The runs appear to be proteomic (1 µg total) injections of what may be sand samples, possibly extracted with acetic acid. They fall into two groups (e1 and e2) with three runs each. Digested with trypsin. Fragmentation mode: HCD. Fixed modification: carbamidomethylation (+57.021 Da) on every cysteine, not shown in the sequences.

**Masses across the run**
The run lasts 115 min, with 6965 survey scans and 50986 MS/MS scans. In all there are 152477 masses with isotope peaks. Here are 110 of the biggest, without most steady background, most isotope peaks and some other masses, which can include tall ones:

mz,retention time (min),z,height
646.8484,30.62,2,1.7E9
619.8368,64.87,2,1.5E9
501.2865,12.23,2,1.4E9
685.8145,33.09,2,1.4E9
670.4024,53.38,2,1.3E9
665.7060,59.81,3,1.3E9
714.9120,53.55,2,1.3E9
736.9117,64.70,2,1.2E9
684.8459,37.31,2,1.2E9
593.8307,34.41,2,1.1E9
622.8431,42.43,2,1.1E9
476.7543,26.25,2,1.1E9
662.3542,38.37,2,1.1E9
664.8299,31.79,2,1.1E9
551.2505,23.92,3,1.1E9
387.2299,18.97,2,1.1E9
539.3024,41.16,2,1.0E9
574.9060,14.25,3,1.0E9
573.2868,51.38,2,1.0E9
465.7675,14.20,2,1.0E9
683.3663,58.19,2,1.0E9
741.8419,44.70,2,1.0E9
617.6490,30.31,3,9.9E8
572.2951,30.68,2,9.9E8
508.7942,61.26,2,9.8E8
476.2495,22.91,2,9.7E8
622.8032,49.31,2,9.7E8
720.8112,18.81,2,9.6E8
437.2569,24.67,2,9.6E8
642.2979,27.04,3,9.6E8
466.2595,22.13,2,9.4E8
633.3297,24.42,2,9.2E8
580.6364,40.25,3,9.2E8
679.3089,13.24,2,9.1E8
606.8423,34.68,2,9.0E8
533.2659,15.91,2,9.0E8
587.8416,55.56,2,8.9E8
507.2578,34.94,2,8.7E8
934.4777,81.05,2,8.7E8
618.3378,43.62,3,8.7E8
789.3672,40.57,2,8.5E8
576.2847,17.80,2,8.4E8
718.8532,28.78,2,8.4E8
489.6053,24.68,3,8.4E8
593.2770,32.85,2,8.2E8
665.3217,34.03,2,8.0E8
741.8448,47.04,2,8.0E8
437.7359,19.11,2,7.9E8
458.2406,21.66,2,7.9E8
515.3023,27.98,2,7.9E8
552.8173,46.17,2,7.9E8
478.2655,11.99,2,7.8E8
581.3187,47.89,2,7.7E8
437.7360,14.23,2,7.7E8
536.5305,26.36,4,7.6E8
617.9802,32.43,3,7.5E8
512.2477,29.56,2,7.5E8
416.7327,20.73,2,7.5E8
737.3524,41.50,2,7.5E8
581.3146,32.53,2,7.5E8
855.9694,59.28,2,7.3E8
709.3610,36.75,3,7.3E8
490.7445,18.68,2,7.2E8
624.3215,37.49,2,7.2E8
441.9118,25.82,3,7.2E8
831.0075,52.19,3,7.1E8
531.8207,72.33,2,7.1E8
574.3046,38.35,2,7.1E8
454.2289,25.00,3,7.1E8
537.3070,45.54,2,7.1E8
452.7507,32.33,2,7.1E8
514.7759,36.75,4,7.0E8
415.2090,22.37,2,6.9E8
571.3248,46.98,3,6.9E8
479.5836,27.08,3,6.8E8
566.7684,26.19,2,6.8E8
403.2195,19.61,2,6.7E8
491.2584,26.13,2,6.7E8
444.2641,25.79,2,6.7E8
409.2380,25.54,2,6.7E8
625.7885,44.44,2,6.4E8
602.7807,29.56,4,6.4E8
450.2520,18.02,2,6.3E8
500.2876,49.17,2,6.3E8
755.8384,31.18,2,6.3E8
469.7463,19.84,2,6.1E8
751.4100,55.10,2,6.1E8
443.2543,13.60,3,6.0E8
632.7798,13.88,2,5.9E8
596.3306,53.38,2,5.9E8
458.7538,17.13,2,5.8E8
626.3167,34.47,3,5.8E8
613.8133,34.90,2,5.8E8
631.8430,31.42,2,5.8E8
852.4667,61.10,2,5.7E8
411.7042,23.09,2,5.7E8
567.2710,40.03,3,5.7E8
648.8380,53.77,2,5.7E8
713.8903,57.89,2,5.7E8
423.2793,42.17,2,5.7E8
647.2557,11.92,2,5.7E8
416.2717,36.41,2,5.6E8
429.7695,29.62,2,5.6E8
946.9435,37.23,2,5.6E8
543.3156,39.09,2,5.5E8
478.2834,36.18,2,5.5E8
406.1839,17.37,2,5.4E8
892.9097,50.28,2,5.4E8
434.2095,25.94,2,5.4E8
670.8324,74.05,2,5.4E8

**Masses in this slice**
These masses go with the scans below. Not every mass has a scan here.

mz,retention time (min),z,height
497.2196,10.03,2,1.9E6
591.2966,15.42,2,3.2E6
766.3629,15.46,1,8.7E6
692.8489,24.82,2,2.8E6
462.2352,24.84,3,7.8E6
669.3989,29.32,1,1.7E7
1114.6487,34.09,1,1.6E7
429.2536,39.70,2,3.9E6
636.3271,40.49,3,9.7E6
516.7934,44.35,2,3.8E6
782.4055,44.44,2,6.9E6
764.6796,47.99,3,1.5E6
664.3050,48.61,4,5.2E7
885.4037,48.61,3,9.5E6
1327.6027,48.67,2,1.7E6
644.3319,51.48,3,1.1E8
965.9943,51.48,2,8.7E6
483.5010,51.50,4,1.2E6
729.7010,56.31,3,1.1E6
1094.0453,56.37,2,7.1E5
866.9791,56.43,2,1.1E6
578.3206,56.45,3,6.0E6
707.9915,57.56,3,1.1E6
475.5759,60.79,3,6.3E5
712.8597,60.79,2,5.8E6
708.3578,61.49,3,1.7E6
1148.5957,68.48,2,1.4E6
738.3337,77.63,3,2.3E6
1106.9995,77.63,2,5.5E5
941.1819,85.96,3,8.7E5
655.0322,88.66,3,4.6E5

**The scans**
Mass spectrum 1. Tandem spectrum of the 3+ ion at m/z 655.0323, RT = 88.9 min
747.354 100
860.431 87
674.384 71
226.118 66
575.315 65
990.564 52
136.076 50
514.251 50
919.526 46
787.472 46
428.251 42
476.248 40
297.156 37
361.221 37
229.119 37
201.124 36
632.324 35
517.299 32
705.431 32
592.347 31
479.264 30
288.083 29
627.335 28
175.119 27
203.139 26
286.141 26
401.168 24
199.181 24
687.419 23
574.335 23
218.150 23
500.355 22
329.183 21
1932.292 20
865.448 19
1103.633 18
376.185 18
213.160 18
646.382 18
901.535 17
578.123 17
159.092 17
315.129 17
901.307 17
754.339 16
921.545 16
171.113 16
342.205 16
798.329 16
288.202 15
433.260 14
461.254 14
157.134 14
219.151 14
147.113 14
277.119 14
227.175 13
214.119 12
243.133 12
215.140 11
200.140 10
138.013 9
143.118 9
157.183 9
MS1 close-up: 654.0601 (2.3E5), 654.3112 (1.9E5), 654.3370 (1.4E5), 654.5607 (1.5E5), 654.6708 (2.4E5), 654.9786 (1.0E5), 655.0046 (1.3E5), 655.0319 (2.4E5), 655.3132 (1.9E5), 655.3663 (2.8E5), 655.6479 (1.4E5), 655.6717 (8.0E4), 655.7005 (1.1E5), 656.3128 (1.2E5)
Plausible peptides: {"EVIHLLVDAILDDGLEAK": "99%"}
Assigned peaks:
ion	m/z
y7	747.354
y8	860.431
b9	990.564
b8	919.526
b2	229.119
a2	201.124
y6	632.324
y5	517.299
b6	705.431
b5	592.347
b4	479.264
DDG internal	288.083
VDA internal	286.141
LDDG internal	401.168
b6-H2O	687.419
b5-H2O	574.335
y2	218.150
y3-H2O	329.183
b3	342.205
b4-H2O	461.254
y1	147.113
y2-H2O	200.140

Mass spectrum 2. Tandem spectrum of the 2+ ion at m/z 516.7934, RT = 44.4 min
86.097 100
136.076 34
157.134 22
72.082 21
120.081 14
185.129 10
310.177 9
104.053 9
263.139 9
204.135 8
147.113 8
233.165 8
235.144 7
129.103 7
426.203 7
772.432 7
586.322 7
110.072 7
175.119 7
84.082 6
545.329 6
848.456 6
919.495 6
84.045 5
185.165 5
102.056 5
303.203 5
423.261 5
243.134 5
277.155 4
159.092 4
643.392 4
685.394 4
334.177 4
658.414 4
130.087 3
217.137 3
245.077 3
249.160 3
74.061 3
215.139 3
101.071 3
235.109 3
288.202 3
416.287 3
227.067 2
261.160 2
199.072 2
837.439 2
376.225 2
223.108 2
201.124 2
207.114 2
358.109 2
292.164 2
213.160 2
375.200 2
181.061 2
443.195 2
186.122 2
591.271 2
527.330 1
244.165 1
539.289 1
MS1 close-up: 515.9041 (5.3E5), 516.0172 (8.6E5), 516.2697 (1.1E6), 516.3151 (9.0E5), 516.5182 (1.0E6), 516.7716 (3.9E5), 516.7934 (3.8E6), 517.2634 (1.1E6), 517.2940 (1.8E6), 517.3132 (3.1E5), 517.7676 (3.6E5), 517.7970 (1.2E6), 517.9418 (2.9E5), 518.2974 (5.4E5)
Plausible peptides: {"LAYVYLYK": "99%"}
Assigned peaks:
ion	m/z
imm. L/I	86.097
imm. Y	136.076
a2	157.134
imm. V	72.082
b2	185.129
y2	310.177
YV internal	263.139
y1	147.113
YV-CO internal	235.144
y1-H2O	129.103
YVY internal	426.203
y4	586.322
imm. K-NH3	84.082
y6	848.456
y7	919.495
y3	423.261
YL internal	277.155
y5	685.394
AYV internal	334.177
y1-NH3	130.087
YL-CO internal	249.160
AY internal	235.109
VYL internal	376.225
AY-CO internal	207.114
y2-H2O	292.164
YVYL internal	539.289

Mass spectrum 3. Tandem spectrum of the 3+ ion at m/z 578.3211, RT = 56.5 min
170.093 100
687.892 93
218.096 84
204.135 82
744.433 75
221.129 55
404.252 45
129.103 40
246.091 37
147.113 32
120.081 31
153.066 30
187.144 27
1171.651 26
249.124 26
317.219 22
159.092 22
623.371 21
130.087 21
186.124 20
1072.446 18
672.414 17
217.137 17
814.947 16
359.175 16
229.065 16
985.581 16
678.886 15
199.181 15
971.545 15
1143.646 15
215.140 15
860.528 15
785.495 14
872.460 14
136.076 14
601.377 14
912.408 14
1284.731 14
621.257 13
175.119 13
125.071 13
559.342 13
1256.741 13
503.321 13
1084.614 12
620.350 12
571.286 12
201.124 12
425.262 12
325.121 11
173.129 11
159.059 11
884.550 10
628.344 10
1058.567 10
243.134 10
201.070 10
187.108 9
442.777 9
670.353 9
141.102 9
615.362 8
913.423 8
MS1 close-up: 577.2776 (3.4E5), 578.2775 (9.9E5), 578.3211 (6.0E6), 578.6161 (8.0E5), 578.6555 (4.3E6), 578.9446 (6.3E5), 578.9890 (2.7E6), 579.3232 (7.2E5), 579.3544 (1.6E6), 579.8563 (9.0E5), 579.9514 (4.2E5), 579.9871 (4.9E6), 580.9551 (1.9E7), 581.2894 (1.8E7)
Plausible peptides: {"NMIEQTRPFLVSLGK": "99%"}
Assigned peaks:
ion	m/z
y12 2+	687.892
a2	218.096
y2	204.135
y13 2+	744.433
y4	404.252
y1-H2O	129.103
b2	246.091
y1	147.113
imm. F	120.081
y3	317.219
y11 2+	623.371
y1-NH3	130.087
y2-H2O	186.124
b3	359.175
b2-NH3	229.065
y12-H2O 2+	678.886
IE-CO internal	215.140
y8	860.528
y10 2+	559.342
y5	503.321
SL internal	201.124
SL-CO internal	173.129
IE internal	243.134
y2-NH3	187.108

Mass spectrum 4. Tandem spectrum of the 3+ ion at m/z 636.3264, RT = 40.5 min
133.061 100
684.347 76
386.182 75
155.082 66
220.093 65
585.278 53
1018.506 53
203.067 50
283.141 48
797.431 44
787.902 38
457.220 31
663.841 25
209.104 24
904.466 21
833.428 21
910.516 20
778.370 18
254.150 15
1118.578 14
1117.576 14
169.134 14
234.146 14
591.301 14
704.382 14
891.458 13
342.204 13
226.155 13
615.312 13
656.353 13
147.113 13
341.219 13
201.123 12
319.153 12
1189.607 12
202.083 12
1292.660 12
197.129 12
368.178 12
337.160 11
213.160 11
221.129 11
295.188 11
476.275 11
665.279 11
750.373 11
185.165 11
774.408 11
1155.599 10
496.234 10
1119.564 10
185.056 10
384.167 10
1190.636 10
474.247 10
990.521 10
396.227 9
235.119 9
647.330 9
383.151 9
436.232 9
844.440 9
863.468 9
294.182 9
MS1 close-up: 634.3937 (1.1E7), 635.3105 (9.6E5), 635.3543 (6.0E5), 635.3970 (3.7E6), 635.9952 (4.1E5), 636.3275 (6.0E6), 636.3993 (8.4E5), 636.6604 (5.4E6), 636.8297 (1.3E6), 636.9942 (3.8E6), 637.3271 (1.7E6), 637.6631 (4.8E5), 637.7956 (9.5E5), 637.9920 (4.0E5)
Plausible peptides: {"TFHAQVIIMNHPGQISN": "99%"}
Assigned peaks:
ion	m/z
y1	133.061
b6	684.347
b3	386.182
PG internal	155.082
y2	220.093
b5	585.278
y2-NH3	203.067
PGQ internal	283.141
b7	797.431
b14 2+	787.902
b4	457.220
HA internal	209.104
b8	910.516
y6	615.312
a6	656.353
QVI internal	341.219
IS internal	201.123
y2-H2O	202.083
b11	1292.660
HAQ internal	337.160
VI internal	213.160
a2	221.129
VI-CO internal	185.165
b10	1155.599
IMNH internal	496.234
PGQI internal	396.227
HP internal	235.119
MNH internal	383.151
HAQV internal	436.232
b15 2+	844.440

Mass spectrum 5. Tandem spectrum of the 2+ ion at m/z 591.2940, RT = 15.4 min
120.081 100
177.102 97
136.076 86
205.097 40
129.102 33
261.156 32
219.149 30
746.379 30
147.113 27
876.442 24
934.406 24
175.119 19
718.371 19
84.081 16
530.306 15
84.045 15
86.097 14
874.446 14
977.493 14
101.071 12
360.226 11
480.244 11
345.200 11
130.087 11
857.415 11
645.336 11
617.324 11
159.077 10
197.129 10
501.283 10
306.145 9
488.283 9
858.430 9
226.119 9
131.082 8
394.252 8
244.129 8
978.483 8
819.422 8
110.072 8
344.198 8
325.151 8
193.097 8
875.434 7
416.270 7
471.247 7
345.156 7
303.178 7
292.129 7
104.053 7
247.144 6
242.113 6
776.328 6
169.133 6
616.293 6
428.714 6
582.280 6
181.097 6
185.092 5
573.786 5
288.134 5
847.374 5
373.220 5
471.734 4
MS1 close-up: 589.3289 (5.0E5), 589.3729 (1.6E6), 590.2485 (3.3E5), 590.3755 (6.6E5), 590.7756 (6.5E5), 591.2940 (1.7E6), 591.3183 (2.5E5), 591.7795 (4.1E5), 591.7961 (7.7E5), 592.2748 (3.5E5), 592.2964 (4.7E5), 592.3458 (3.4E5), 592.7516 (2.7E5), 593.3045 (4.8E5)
Plausible peptides: {"GFTGTTEQVNK": "99%"}
Assigned peaks:
ion	m/z
imm. F	120.081
a2	177.102
b2	205.097
y1-H2O	129.102
y2	261.156
y1	147.113
y8	876.442
y6	718.371
imm. K-NH3	84.081
imm. E-H2O	84.045
y9	977.493
imm. Q	101.071
y3	360.226
y9-H2O 2+	480.244
y1-NH3	130.087
y5	617.324
TG internal	159.077
b3	306.145
y4	488.283
y8-H2O	858.430
TG-CO internal	131.082
y2-NH3	244.129
y7	819.422
b4-H2O	345.156
b3-H2O	288.134

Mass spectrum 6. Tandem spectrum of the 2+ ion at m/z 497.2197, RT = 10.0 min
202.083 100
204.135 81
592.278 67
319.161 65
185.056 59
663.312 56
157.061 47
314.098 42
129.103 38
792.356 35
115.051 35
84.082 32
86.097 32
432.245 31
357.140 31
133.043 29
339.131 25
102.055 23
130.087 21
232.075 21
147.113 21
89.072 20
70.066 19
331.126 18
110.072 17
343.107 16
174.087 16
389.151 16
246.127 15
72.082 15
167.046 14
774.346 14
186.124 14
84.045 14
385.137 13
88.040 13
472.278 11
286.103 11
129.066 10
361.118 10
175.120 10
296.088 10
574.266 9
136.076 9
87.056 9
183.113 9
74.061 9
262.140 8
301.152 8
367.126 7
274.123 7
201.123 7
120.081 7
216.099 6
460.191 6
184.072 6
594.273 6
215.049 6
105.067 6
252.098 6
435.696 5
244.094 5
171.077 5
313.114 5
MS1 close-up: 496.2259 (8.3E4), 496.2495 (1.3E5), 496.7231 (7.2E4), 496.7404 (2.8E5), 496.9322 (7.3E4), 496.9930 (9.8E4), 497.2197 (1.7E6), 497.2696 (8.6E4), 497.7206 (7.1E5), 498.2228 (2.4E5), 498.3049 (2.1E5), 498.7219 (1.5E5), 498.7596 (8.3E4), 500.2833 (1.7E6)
Plausible peptides: {"SNEACLDGK": "99%"}
Assigned peaks:
ion	m/z
b2	202.083
y2	204.135
y5	592.278
y3	319.161
b2-NH3	185.056
y6	663.312
b3-NH3	314.098
y1-H2O	129.103
y7	792.356
imm. K-NH3	84.082
imm. L/I	86.097
y4	432.245
imm. C(cam)	133.043
imm. E	102.055
y1-NH3	130.087
AC internal	232.075
y1	147.113
b3	331.126
EAC-H2O internal	343.107
a2	174.087
CLD internal	389.151
CL-CO internal	246.127
y7-H2O	774.346
y2-H2O	186.124
imm. E-H2O	84.045
b4-NH3	385.137
imm. D	88.040
EAC internal	361.118
y5-H2O	574.266
imm. N	87.056
y3-H2O	301.152
CL internal	274.123
NE-CO internal	216.099
b2-H2O	184.072
NE internal	244.094
b3-H2O	313.114

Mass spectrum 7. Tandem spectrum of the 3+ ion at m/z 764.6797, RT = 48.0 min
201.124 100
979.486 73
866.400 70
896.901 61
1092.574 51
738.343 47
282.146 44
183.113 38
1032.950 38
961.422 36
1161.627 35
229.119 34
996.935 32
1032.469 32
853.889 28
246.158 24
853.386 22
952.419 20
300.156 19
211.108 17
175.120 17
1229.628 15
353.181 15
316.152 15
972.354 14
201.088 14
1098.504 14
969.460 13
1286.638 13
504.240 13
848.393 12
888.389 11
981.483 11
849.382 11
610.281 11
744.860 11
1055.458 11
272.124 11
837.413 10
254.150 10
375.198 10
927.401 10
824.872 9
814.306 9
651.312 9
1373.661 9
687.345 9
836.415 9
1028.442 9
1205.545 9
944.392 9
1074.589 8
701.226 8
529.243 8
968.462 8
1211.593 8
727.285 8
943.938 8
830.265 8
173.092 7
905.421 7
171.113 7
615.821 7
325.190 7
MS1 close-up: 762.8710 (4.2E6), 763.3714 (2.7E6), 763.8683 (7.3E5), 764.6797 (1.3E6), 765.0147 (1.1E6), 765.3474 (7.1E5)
Plausible peptides: {"EVAAESGCDSGHLIQSFEEAR": "99%"}
Assigned peaks:
ion	m/z
a2	201.124
y8	979.486
y7	866.400
y16 2+	896.901
y9	1092.574
y6	738.343
b3-H2O	282.146
y17 2+	961.422
b2	229.119
y18 2+	996.935
y19 2+	1032.469
y15 2+ isotope	853.889
y2	246.158
y15 2+	853.386
y17-H2O 2+	952.419
b3	300.156
b2-H2O	211.108
y1	175.120
y10	1229.628
b4-H2O	353.181
AE internal	201.088
y11	1286.638
y4	504.240
y7-H2O	848.393
y16-NH3 2+	888.389
y7-NH3	849.382
y13 2+	744.860
AAE internal	272.124
y3	375.198
y14 2+	824.872
y5	651.312
y12 2+	687.345
AE-CO internal	173.092
VA internal	171.113

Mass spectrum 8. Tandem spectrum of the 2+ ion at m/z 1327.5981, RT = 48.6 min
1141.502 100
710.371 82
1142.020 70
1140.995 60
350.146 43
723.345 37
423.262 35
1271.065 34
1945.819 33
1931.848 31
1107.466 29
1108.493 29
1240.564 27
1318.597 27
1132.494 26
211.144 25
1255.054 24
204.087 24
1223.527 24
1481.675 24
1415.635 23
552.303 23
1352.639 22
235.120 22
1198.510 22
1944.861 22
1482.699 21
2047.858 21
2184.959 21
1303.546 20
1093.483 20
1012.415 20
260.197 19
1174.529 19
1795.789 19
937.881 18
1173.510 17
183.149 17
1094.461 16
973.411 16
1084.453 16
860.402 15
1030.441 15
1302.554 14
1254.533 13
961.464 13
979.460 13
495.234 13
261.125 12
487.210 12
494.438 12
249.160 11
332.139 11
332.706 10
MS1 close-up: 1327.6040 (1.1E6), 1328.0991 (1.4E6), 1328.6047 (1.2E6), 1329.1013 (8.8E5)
Plausible peptides: {"IPYPHDHTMFLECSTDGTEYIK": "99%"}
Assigned peaks:
ion	m/z
y19 2+ isotope	1141.502
y6	710.371
y19 2+	1140.995
PHD internal	350.146
b6	723.345
y3	423.262
y21 2+	1271.065
y16	1931.848
b19-H2O 2+	1107.466
precursor-H2O 2+	1318.597
y19-NH3 2+	1132.494
b2	211.144
b12	1481.675
y12	1415.635
y4	552.303
b11	1352.639
PH internal	235.120
y11 isotope	1303.546
y2	260.197
y10	1173.510
a2	183.149
b7	860.402
y11	1302.554
b21 2+	1254.533
b8	961.464
PYPH internal	495.234
PY internal	261.125

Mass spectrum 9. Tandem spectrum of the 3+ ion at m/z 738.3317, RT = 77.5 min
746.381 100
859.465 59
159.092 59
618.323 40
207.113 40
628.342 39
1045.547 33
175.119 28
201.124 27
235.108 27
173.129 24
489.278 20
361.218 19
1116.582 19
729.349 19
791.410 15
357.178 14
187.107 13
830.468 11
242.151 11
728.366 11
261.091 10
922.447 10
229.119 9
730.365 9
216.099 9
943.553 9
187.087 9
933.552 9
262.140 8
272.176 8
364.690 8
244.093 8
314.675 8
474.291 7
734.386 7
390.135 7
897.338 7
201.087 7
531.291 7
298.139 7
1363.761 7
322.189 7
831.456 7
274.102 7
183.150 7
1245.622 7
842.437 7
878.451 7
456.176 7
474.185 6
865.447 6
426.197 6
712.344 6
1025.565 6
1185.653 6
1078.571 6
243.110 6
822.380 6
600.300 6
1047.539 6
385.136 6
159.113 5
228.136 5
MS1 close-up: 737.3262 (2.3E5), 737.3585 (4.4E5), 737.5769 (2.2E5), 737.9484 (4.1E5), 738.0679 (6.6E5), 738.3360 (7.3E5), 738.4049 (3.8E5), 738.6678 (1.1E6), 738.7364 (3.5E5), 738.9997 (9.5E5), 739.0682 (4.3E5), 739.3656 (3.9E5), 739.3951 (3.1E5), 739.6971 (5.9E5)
Plausible peptides: {"SFMEEASDAEAWIQEQSVR": "99%"}
Assigned peaks:
ion	m/z
y6	746.381
y7	859.465
imm. W	159.092
y5	618.323
a2	207.113
y8	1045.547
y1	175.119
b2	235.108
y4	489.278
y3	361.218
y9	1116.582
y6-NH3	729.349
SV internal	187.107
IQ internal	242.151
y6-H2O	728.366
ME internal	261.091
QS internal	216.099
y6-H2O 2+	364.690
MEE internal	390.135
b8	897.338
EA internal	201.087
ASD internal	274.102
y10	1245.622
y7-NH3	842.437
SV-CO internal	159.113

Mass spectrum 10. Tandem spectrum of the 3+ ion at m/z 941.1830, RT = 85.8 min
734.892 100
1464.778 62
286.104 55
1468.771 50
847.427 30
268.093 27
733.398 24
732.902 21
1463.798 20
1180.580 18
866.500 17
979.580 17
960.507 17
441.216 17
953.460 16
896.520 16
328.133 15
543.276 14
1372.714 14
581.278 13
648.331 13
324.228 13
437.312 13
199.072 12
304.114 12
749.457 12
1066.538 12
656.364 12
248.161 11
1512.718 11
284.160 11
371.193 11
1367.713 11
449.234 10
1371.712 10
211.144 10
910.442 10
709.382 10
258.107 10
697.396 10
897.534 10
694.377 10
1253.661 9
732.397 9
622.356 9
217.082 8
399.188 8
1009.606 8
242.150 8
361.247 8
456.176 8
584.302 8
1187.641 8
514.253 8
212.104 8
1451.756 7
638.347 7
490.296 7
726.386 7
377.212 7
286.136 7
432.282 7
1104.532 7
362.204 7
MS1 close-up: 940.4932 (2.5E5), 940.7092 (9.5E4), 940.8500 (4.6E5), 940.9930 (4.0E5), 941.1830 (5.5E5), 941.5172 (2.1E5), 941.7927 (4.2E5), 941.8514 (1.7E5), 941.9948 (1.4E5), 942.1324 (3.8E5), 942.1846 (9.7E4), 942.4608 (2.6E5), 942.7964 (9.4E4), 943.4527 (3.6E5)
Plausible peptides: {"IQETALPLLLMEPPSNLIAQAQSGTGK with an M+1 precursor": "99%"}
Assigned peaks:
ion	m/z
y15 2+	734.892
y15	1468.771
y9	847.427
b8	866.500
b9	979.580
y10	960.507
b5	543.276
y14 isotope	1372.714
y7	648.331
LPL internal	324.228
LPLL internal	437.312
b6	656.364
b3	371.193
y5	449.234
y14	1371.712
PLLLME internal	697.396
PPSNLI internal	622.356
b2	242.150
y12	1187.641
y15-NH3	1451.756
b6-H2O	638.347
y15-NH3 2+	726.386
y4	362.204

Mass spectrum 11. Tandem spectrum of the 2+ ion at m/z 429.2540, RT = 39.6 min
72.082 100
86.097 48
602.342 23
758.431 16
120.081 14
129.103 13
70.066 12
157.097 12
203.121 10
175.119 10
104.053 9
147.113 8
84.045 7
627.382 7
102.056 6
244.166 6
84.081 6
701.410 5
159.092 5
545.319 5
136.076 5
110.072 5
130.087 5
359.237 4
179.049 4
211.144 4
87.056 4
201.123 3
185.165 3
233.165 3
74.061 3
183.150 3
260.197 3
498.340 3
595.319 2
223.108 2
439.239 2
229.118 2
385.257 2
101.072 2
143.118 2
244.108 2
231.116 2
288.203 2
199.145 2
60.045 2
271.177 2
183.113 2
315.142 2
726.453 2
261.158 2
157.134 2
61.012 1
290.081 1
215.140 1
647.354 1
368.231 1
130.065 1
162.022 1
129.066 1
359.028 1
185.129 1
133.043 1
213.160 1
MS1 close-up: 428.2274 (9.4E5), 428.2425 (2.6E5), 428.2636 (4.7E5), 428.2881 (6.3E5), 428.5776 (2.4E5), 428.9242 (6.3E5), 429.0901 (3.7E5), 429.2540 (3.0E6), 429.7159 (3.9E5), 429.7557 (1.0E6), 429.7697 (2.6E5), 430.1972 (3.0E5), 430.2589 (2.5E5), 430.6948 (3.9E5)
Plausible peptides: {"VGVGWAIR": "99%"}
Assigned peaks:
ion	m/z
imm. V	72.082
imm. L/I	86.097
y5	602.342
y7	758.431
a2	129.103
b2	157.097
y1	175.119
y6	701.410
imm. W	159.092
y4	545.319
y3	359.237
GW internal	244.108
y2	288.203
y2-NH3	271.177
AI-CO internal	157.134
AI internal	185.129

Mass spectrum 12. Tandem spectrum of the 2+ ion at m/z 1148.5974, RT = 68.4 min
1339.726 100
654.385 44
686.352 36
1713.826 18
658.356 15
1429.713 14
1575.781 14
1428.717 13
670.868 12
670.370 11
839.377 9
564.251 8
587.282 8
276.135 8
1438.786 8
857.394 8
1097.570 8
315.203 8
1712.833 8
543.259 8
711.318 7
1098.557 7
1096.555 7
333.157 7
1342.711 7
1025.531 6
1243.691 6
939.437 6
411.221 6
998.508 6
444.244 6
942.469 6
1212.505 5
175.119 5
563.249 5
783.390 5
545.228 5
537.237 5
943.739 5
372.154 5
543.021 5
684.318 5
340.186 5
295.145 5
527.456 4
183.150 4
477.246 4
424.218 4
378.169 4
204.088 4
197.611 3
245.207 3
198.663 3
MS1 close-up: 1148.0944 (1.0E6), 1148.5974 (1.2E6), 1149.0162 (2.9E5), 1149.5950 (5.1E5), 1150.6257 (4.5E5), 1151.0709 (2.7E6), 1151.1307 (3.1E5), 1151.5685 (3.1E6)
Plausible peptides: {"FFTEGFQVPPGATYVPIEAPK with an M+1 precursor": "90%"}
Assigned peaks:
ion	m/z
y13	1339.726
y6	654.385
y13 2+ isotope	670.868
y13 2+	670.370
b7-H2O	839.377
b5-H2O	564.251
PPGATY internal	587.282
FQ internal	276.135
y14	1438.786
b7	857.394
y3	315.203
b6-H2O	711.318
GFQ internal	333.157
b8-NH3	939.437
y4	444.244
PIE internal	340.186
b2	295.145
PPGAT internal	424.218
FTE internal	378.169

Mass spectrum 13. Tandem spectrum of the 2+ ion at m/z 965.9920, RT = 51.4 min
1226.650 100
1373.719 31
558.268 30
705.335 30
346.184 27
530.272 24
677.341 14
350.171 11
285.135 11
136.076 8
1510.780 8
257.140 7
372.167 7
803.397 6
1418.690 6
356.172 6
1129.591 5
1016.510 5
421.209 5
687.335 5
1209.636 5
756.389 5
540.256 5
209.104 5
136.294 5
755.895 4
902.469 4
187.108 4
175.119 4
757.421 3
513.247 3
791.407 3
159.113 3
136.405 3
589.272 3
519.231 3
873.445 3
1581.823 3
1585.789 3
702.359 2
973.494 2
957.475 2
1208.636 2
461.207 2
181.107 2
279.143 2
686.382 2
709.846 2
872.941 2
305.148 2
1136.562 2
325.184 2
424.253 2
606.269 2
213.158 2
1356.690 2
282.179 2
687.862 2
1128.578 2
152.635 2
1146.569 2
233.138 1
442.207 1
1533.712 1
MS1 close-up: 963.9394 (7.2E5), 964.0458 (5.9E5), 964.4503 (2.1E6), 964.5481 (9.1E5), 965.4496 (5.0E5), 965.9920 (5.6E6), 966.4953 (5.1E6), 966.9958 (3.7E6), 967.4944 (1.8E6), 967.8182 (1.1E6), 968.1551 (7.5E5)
Plausible peptides: {"SVYAHFPINVTLQDGNR": "99%"}
Assigned peaks:
ion	m/z
y11	1226.650
y12	1373.719
b5	558.268
b6	705.335
y3	346.184
a5	530.272
a6	677.341
b3	350.171
HF internal	285.135
imm. Y	136.076
y13	1510.780
HF-CO internal	257.140
YAH internal	372.167
y7	803.397
AHF internal	356.172
y10	1129.591
y9	1016.510
b4	421.209
y11-NH3	1209.636
b5-H2O	540.256
AH internal	209.104
y13 2+	755.895
y8	902.469
b2	187.108
y1	175.119
y14 2+	791.407
a2	159.113
y5	589.272
y15 2+ isotope	873.445
y14	1581.823
b14	1585.789
y6	702.359
precursor-NH3 2+	957.475
y11-H2O	1208.636
y4	461.207
AH-CO internal	181.107
y15 2+	872.941
PIN internal	325.184
PINV internal	424.253
y12-NH3	1356.690
b10	1128.578

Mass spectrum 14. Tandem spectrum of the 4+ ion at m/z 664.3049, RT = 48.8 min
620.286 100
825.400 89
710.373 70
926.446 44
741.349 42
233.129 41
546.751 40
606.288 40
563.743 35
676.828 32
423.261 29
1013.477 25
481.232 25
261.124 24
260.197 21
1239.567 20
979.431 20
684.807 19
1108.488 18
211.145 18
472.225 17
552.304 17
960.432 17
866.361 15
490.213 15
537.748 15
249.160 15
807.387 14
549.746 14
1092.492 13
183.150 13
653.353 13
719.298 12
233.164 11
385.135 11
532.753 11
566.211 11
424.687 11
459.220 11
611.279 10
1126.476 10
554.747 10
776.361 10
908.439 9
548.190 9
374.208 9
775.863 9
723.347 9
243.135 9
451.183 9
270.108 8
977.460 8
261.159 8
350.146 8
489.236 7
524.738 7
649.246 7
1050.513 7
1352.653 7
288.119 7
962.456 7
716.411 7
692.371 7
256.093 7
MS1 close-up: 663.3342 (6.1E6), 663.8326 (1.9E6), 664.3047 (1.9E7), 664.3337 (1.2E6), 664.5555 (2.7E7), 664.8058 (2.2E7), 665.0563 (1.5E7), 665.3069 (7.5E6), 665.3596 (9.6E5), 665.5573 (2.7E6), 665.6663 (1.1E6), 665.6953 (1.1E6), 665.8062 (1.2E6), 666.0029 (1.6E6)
The same neutral mass as scan 8, at another charge and at about the same time. Recurring here: that scan's b2, b6, b11, y2, y3, y4 and y6.
Plausible peptides: {"IPYPHDHTMFLECSTDGTEYIK": "99%"}
Assigned peaks:
ion	m/z
b10 2+	620.286
y7	825.400
y6	710.373
y8	926.446
b12 2+	741.349
PY-CO internal	233.129
b9 2+	546.751
b11 2+	676.828
y3	423.261
y9	1013.477
b8 2+	481.232
PY internal	261.124
y2	260.197
b10	1239.567
b2	211.145
b8-H2O 2+	472.225
y4	552.304
b9-H2O 2+	537.748
y7-H2O	807.387
b9	1092.492
a2	183.150
y5	653.353
PHDHTM internal	719.298
FL-CO internal	233.164
b10-H2O 2+	611.279
y8-H2O	908.439
b3	374.208
b6	723.347
LE internal	243.135
GTEY internal	451.183
GTE-H2O internal	270.108
FL internal	261.159
PHD internal	350.146
b11	1352.653
GTE internal	288.119

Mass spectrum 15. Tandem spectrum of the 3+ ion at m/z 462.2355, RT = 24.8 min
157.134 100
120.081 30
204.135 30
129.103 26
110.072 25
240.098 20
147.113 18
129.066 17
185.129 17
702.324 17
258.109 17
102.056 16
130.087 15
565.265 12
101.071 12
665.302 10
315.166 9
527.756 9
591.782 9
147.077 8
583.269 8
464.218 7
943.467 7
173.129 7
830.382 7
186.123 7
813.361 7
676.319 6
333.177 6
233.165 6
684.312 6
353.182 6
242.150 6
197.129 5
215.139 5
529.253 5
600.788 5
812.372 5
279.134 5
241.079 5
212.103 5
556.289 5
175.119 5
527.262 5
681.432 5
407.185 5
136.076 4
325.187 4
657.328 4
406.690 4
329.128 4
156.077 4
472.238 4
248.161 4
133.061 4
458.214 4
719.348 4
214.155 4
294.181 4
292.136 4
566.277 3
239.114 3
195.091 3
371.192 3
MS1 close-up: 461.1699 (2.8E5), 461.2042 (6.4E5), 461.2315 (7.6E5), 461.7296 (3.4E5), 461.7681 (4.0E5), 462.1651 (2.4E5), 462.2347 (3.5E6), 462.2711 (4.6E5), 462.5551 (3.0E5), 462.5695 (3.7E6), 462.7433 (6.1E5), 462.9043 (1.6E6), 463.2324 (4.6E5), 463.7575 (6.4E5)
Plausible peptides: {"AIEQIQHTMEGK": "99%"}
Assigned peaks:
ion	m/z
a2	157.134
y2	204.135
y1-H2O	129.103
imm. H	110.072
EQ-H2O internal	240.098
y1	147.113
b2	185.129
y6	702.324
EQ internal	258.109
imm. E	102.056
y1-NH3	130.087
y5	565.265
imm. Q	101.071
y3-H2O	315.166
y9-NH3 2+	527.756
y10-H2O 2+	591.782
y4	464.218
y8	943.467
y7	830.382
y2-H2O	186.123
y7-NH3	813.361
y3	333.177
y6-H2O	684.312
IEQ-H2O internal	353.182
QI internal	242.150
y10 2+	600.788
y7-H2O	812.372
y9-H2O 2+	527.262
y7-NH3 2+	407.185
y11 2+	657.328
y7-H2O 2+	406.690
y8 2+	472.238
QI-CO internal	214.155
HT internal	239.114
IEQ internal	371.192

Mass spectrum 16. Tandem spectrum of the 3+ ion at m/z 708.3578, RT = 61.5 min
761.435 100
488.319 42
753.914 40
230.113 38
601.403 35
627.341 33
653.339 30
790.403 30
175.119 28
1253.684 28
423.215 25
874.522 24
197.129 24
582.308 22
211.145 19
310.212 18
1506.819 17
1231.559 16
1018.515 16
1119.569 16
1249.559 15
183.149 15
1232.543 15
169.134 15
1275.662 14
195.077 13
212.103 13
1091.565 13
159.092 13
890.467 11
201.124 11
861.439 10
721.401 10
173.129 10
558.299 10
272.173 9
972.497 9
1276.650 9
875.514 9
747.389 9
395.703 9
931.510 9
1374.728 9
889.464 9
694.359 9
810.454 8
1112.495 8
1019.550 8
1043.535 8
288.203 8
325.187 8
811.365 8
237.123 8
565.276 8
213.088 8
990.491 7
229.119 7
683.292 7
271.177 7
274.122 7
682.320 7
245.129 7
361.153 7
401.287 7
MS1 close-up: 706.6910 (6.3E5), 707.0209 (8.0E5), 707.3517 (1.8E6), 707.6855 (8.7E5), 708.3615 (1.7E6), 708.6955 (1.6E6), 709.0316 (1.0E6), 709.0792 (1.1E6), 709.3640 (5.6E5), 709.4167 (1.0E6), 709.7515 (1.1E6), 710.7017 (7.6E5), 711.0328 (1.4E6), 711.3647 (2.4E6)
Plausible peptides: {"VWHPNINEDGSICLSILR": "90%"}
Assigned peaks:
ion	m/z
y6	761.435
y4	488.319
y5	601.403
y1	175.119
b3	423.215
y7	874.522
b11-H2O	1231.559
b11	1249.559
b11-NH3	1232.543
imm. W	159.092
b7	861.439
y10-H2O 2+	558.299
b6	747.389
y2	288.203
PNI internal	325.187
y2-NH3	271.177
SIC internal	361.153
y3	401.287

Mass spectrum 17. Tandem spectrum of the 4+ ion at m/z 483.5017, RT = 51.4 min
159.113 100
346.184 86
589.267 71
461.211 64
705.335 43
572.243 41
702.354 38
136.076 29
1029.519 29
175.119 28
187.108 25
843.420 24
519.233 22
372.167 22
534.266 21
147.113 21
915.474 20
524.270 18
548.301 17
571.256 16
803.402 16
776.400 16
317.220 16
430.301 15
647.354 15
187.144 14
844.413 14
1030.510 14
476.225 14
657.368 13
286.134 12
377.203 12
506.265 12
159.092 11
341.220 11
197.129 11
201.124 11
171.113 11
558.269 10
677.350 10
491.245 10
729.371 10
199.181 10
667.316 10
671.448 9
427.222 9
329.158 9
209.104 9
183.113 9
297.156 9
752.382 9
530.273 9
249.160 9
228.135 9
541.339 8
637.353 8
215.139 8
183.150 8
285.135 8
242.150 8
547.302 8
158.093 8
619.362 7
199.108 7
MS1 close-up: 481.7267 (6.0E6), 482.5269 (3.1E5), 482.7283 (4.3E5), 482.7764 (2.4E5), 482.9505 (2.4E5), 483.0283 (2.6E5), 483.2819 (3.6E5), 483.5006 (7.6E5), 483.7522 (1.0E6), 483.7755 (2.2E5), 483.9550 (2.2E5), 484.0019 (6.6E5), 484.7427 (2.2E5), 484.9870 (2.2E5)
The same neutral mass as scan 13, at another charge and at about the same time. Shared peaks include scan 13's b5, b6, y1, y3, y4, y5, y6 and y7.
Plausible peptides: {"SVYAHFPINVTLQDGNR": "99%"}
Assigned peaks:
ion	m/z
a2	159.113
y3	346.184
y5	589.267
y4	461.211
b6	705.335
y5-NH3	572.243
y6	702.354
imm. Y	136.076
b9	1029.519
y1	175.119
b2	187.108
YAHF internal	519.233
YAH internal	372.167
b8	915.474
y5-H2O	571.256
y7	803.402
TL-CO internal	187.144
y5-H2O 2+	286.134
TL-H2O internal	197.129
VT internal	201.124
b5	558.269
y3-NH3	329.158
AH internal	209.104
VT-H2O internal	183.113
a5	530.273
IN internal	228.135
TL internal	215.139
HF internal	285.135
LQ internal	242.150
y1-NH3	158.093
Likely interfering peptide: GNPTVEVDLFTEK (3+), giving y1 147.113, y3 377.203, y4 524.270, y5 637.353, y6 752.382

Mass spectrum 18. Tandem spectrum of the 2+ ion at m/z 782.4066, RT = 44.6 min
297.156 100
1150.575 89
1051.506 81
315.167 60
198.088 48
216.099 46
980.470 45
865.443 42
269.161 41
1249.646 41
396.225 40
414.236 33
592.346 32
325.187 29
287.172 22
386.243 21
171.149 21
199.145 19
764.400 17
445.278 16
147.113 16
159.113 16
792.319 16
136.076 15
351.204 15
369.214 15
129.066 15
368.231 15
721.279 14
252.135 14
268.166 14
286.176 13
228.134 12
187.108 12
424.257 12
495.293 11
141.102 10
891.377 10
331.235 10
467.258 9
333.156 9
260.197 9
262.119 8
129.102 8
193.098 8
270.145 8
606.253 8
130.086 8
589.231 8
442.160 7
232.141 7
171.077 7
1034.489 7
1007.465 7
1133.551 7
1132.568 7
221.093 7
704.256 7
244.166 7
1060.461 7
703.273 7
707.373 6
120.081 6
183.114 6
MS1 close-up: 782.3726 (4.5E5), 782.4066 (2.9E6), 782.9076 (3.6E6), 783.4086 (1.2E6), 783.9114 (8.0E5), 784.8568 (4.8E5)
Plausible peptides: {"GASVVVADTGDFNAIK": "99%"}
Assigned peaks:
ion	m/z
b4-H2O	297.156
y11	1150.575
y10	1051.506
b4	315.167
b3-H2O	198.088
b3	216.099
y9	980.470
y8	865.443
y12	1249.646
b5-H2O	396.225
b5	414.236
y5	592.346
a4	287.172
a5	386.243
VV-CO internal	171.149
VV internal	199.145
y7	764.400
y4	445.278
y1	147.113
SV-CO internal	159.113
b2	129.066
SVV-H2O internal	268.166
SVV internal	286.176
SV internal	187.108
b6-H2O	495.293
y3	331.235
FNA internal	333.156
y2	260.197
FN internal	262.119
y1-H2O	129.102
y1-NH3	130.086
y10-NH3	1034.489
y11-NH3	1133.551
y11-H2O	1132.568
y6	707.373
imm. F	120.081

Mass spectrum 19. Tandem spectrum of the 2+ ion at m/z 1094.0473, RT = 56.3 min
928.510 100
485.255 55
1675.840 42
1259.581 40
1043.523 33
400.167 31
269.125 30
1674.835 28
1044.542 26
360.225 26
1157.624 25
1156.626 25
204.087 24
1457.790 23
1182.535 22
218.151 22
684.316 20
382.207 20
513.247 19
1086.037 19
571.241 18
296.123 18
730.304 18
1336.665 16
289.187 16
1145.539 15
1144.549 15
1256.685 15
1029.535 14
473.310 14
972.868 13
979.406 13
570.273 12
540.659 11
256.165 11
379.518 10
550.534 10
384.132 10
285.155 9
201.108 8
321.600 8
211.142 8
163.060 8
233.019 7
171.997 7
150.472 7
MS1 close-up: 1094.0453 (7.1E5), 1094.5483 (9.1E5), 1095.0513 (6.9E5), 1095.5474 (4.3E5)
Plausible peptides: {"MPNGIGCTTVLDPSEAALAAAK": "99%"}
Assigned peaks:
ion	m/z
y10	928.510
a5	485.255
y17 isotope	1675.840
b12	1259.581
b4	400.167
PNG internal	269.125
y17	1674.835
y4	360.225
y12 isotope	1157.624
y12	1156.626
y15	1457.790
y2	218.151
PNGI internal	382.207
b5	513.247
b7	730.304
y3	289.187
b11	1144.549
y5	473.310
b6	570.273
AAL internal	256.165
NGI internal	285.155
a2	201.108

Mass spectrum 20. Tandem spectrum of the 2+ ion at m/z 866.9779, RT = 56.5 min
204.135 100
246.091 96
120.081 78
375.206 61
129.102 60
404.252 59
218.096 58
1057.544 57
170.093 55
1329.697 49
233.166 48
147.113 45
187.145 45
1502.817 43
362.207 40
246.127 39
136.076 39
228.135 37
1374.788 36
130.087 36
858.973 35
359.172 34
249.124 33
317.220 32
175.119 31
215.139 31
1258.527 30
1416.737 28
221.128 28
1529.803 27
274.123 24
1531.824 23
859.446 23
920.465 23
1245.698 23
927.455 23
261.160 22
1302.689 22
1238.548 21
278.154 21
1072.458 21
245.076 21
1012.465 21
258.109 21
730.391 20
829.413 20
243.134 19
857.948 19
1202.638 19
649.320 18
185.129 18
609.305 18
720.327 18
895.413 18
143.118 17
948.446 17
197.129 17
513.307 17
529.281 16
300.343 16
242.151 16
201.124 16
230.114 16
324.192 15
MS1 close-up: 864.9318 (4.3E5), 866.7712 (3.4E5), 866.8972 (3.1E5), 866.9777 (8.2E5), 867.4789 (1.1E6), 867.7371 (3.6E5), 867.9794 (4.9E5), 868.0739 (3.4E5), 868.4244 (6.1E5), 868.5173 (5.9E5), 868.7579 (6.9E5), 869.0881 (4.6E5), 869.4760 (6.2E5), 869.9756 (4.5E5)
The same neutral mass as scan 3, in a different charge state and at about the same time. Shared peaks include that scan's b2, b3, y1, y2, y3 and y4.
Plausible peptides: {"NMIEQTRPFLVSLGK": "90%"}
Assigned peaks:
ion	m/z
y2	204.135
b2	246.091
imm. F	120.081
y1-H2O	129.102
y4	404.252
a2	218.096
b11	1329.697
y1	147.113
y12	1374.788
y1-NH3	130.087
b3	359.172
y3	317.220
b12	1416.737
b13	1529.803

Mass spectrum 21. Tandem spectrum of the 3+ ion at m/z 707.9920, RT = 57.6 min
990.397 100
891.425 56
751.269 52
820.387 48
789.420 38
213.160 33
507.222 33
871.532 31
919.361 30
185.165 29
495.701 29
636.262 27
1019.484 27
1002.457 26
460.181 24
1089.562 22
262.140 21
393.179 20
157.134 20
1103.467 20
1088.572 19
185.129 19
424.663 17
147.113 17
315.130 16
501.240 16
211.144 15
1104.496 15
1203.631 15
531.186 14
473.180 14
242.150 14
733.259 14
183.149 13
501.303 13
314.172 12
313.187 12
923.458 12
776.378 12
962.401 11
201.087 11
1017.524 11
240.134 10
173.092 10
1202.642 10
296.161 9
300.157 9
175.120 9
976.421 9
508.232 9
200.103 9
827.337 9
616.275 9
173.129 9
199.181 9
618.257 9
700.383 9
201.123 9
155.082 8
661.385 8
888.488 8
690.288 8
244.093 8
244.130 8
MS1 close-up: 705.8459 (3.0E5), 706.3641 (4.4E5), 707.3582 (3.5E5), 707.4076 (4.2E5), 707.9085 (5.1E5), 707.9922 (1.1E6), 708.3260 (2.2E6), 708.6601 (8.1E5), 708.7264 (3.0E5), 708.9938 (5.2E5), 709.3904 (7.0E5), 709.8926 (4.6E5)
Plausible peptides: {"YGHDYDPAAIQAIAENMDK": "99%"}
Assigned peaks:
ion	m/z
b9	990.397
y8	891.425
b6	751.269
y7	820.387
y4	507.222
b8	919.361
b9 2+	495.701
y5	636.262
y9	1019.484
y9-NH3	1002.457
b8 2+	460.181
y2	262.140
y3	393.179
AI-CO internal	157.134
b10	1103.467
AI internal	185.129
b7 2+	424.663
y1	147.113
AEN internal	315.130
y9-H2O 2+	501.240
HDYD internal	531.186
b4	473.180
IQ internal	242.150
b6-H2O	733.259
IAE internal	314.172
AIQ internal	313.187
a9	962.401
AE internal	201.087
PAA internal	240.134
AE-CO internal	173.092
IAE-H2O internal	296.161
QA internal	200.103
b11 2+	616.275
y5-H2O	618.257
EN internal	244.093
y2-H2O	244.130

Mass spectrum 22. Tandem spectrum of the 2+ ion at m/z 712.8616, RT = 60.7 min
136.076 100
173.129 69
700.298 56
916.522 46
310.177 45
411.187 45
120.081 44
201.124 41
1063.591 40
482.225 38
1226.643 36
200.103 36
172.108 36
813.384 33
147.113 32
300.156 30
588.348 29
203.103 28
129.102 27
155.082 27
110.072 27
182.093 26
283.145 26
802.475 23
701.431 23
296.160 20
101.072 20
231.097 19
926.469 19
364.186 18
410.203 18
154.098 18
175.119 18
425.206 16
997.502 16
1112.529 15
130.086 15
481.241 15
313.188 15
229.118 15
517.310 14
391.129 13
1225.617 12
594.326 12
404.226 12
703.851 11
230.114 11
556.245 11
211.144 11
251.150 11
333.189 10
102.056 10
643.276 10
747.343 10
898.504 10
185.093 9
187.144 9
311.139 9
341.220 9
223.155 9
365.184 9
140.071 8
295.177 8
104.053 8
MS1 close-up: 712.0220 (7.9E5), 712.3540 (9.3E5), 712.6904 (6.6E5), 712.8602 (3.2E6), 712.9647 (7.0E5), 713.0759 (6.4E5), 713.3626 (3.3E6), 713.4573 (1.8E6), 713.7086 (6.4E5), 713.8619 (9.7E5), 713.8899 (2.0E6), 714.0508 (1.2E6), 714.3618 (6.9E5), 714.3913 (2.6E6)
Plausible peptides: {"QALDALIGSMDYK": "99%"}
Assigned peaks:
ion	m/z
imm. Y	136.076
y6	700.298
y2	310.177
b4-NH3	411.187
LD-CO internal	201.124
b5-NH3	482.225
b2	200.103
a2	172.108
y7	813.384
y1	147.113
ALD internal	300.156
y1-H2O	129.102
b2-H2O	182.093
b3-NH3	296.160
a1	101.072
y8	926.469
b4-H2O	410.203
y3	425.206
y9	997.502
y10	1112.529
y1-NH3	130.086
b5-H2O	481.241
b3	313.188
LD internal	229.118
GSMD internal	391.129
y11	1225.617
b6-H2O	594.326
precursor-H2O 2+	703.851
y4	556.245
y5	643.276
b3-H2O	295.177
imm. M	104.053

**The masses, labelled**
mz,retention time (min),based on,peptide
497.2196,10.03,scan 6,SNEACLDGK
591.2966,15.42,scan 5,GFTGTTEQVNK
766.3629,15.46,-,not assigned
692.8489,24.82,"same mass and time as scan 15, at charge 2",AIEQIQHTMEGK
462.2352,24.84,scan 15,AIEQIQHTMEGK
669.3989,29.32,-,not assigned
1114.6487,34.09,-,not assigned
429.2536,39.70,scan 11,VGVGWAIR
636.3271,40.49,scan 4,TFHAQVIIMNHPGQISN
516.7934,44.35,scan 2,LAYVYLYK
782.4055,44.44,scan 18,GASVVVADTGDFNAIK
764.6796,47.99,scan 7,EVAAESGCDSGHLIQSFEEAR
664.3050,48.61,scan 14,IPYPHDHTMFLECSTDGTEYIK
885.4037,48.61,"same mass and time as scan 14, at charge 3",IPYPHDHTMFLECSTDGTEYIK
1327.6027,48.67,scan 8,IPYPHDHTMFLECSTDGTEYIK
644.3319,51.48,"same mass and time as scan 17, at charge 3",SVYAHFPINVTLQDGNR
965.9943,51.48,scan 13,SVYAHFPINVTLQDGNR
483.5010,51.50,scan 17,SVYAHFPINVTLQDGNR
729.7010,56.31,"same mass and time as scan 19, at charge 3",MPNGIGCTTVLDPSEAALAAAK
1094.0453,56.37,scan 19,MPNGIGCTTVLDPSEAALAAAK
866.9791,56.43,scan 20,NMIEQTRPFLVSLGK
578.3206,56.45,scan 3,NMIEQTRPFLVSLGK
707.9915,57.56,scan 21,YGHDYDPAAIQAIAENMDK
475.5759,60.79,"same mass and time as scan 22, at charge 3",QALDALIGSMDYK
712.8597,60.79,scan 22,QALDALIGSMDYK
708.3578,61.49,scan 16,VWHPNINEDGSICLSILR
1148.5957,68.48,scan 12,FFTEGFQVPPGATYVPIEAPK with an M+1 precursor
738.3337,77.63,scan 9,SFMEEASDAEAWIQEQSVR
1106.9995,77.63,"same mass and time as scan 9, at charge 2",SFMEEASDAEAWIQEQSVR
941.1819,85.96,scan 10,IQETALPLLLMEPPSNLIAQAQSGTGK with an M+1 precursor
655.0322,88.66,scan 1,EVIHLLVDAILDDGLEAK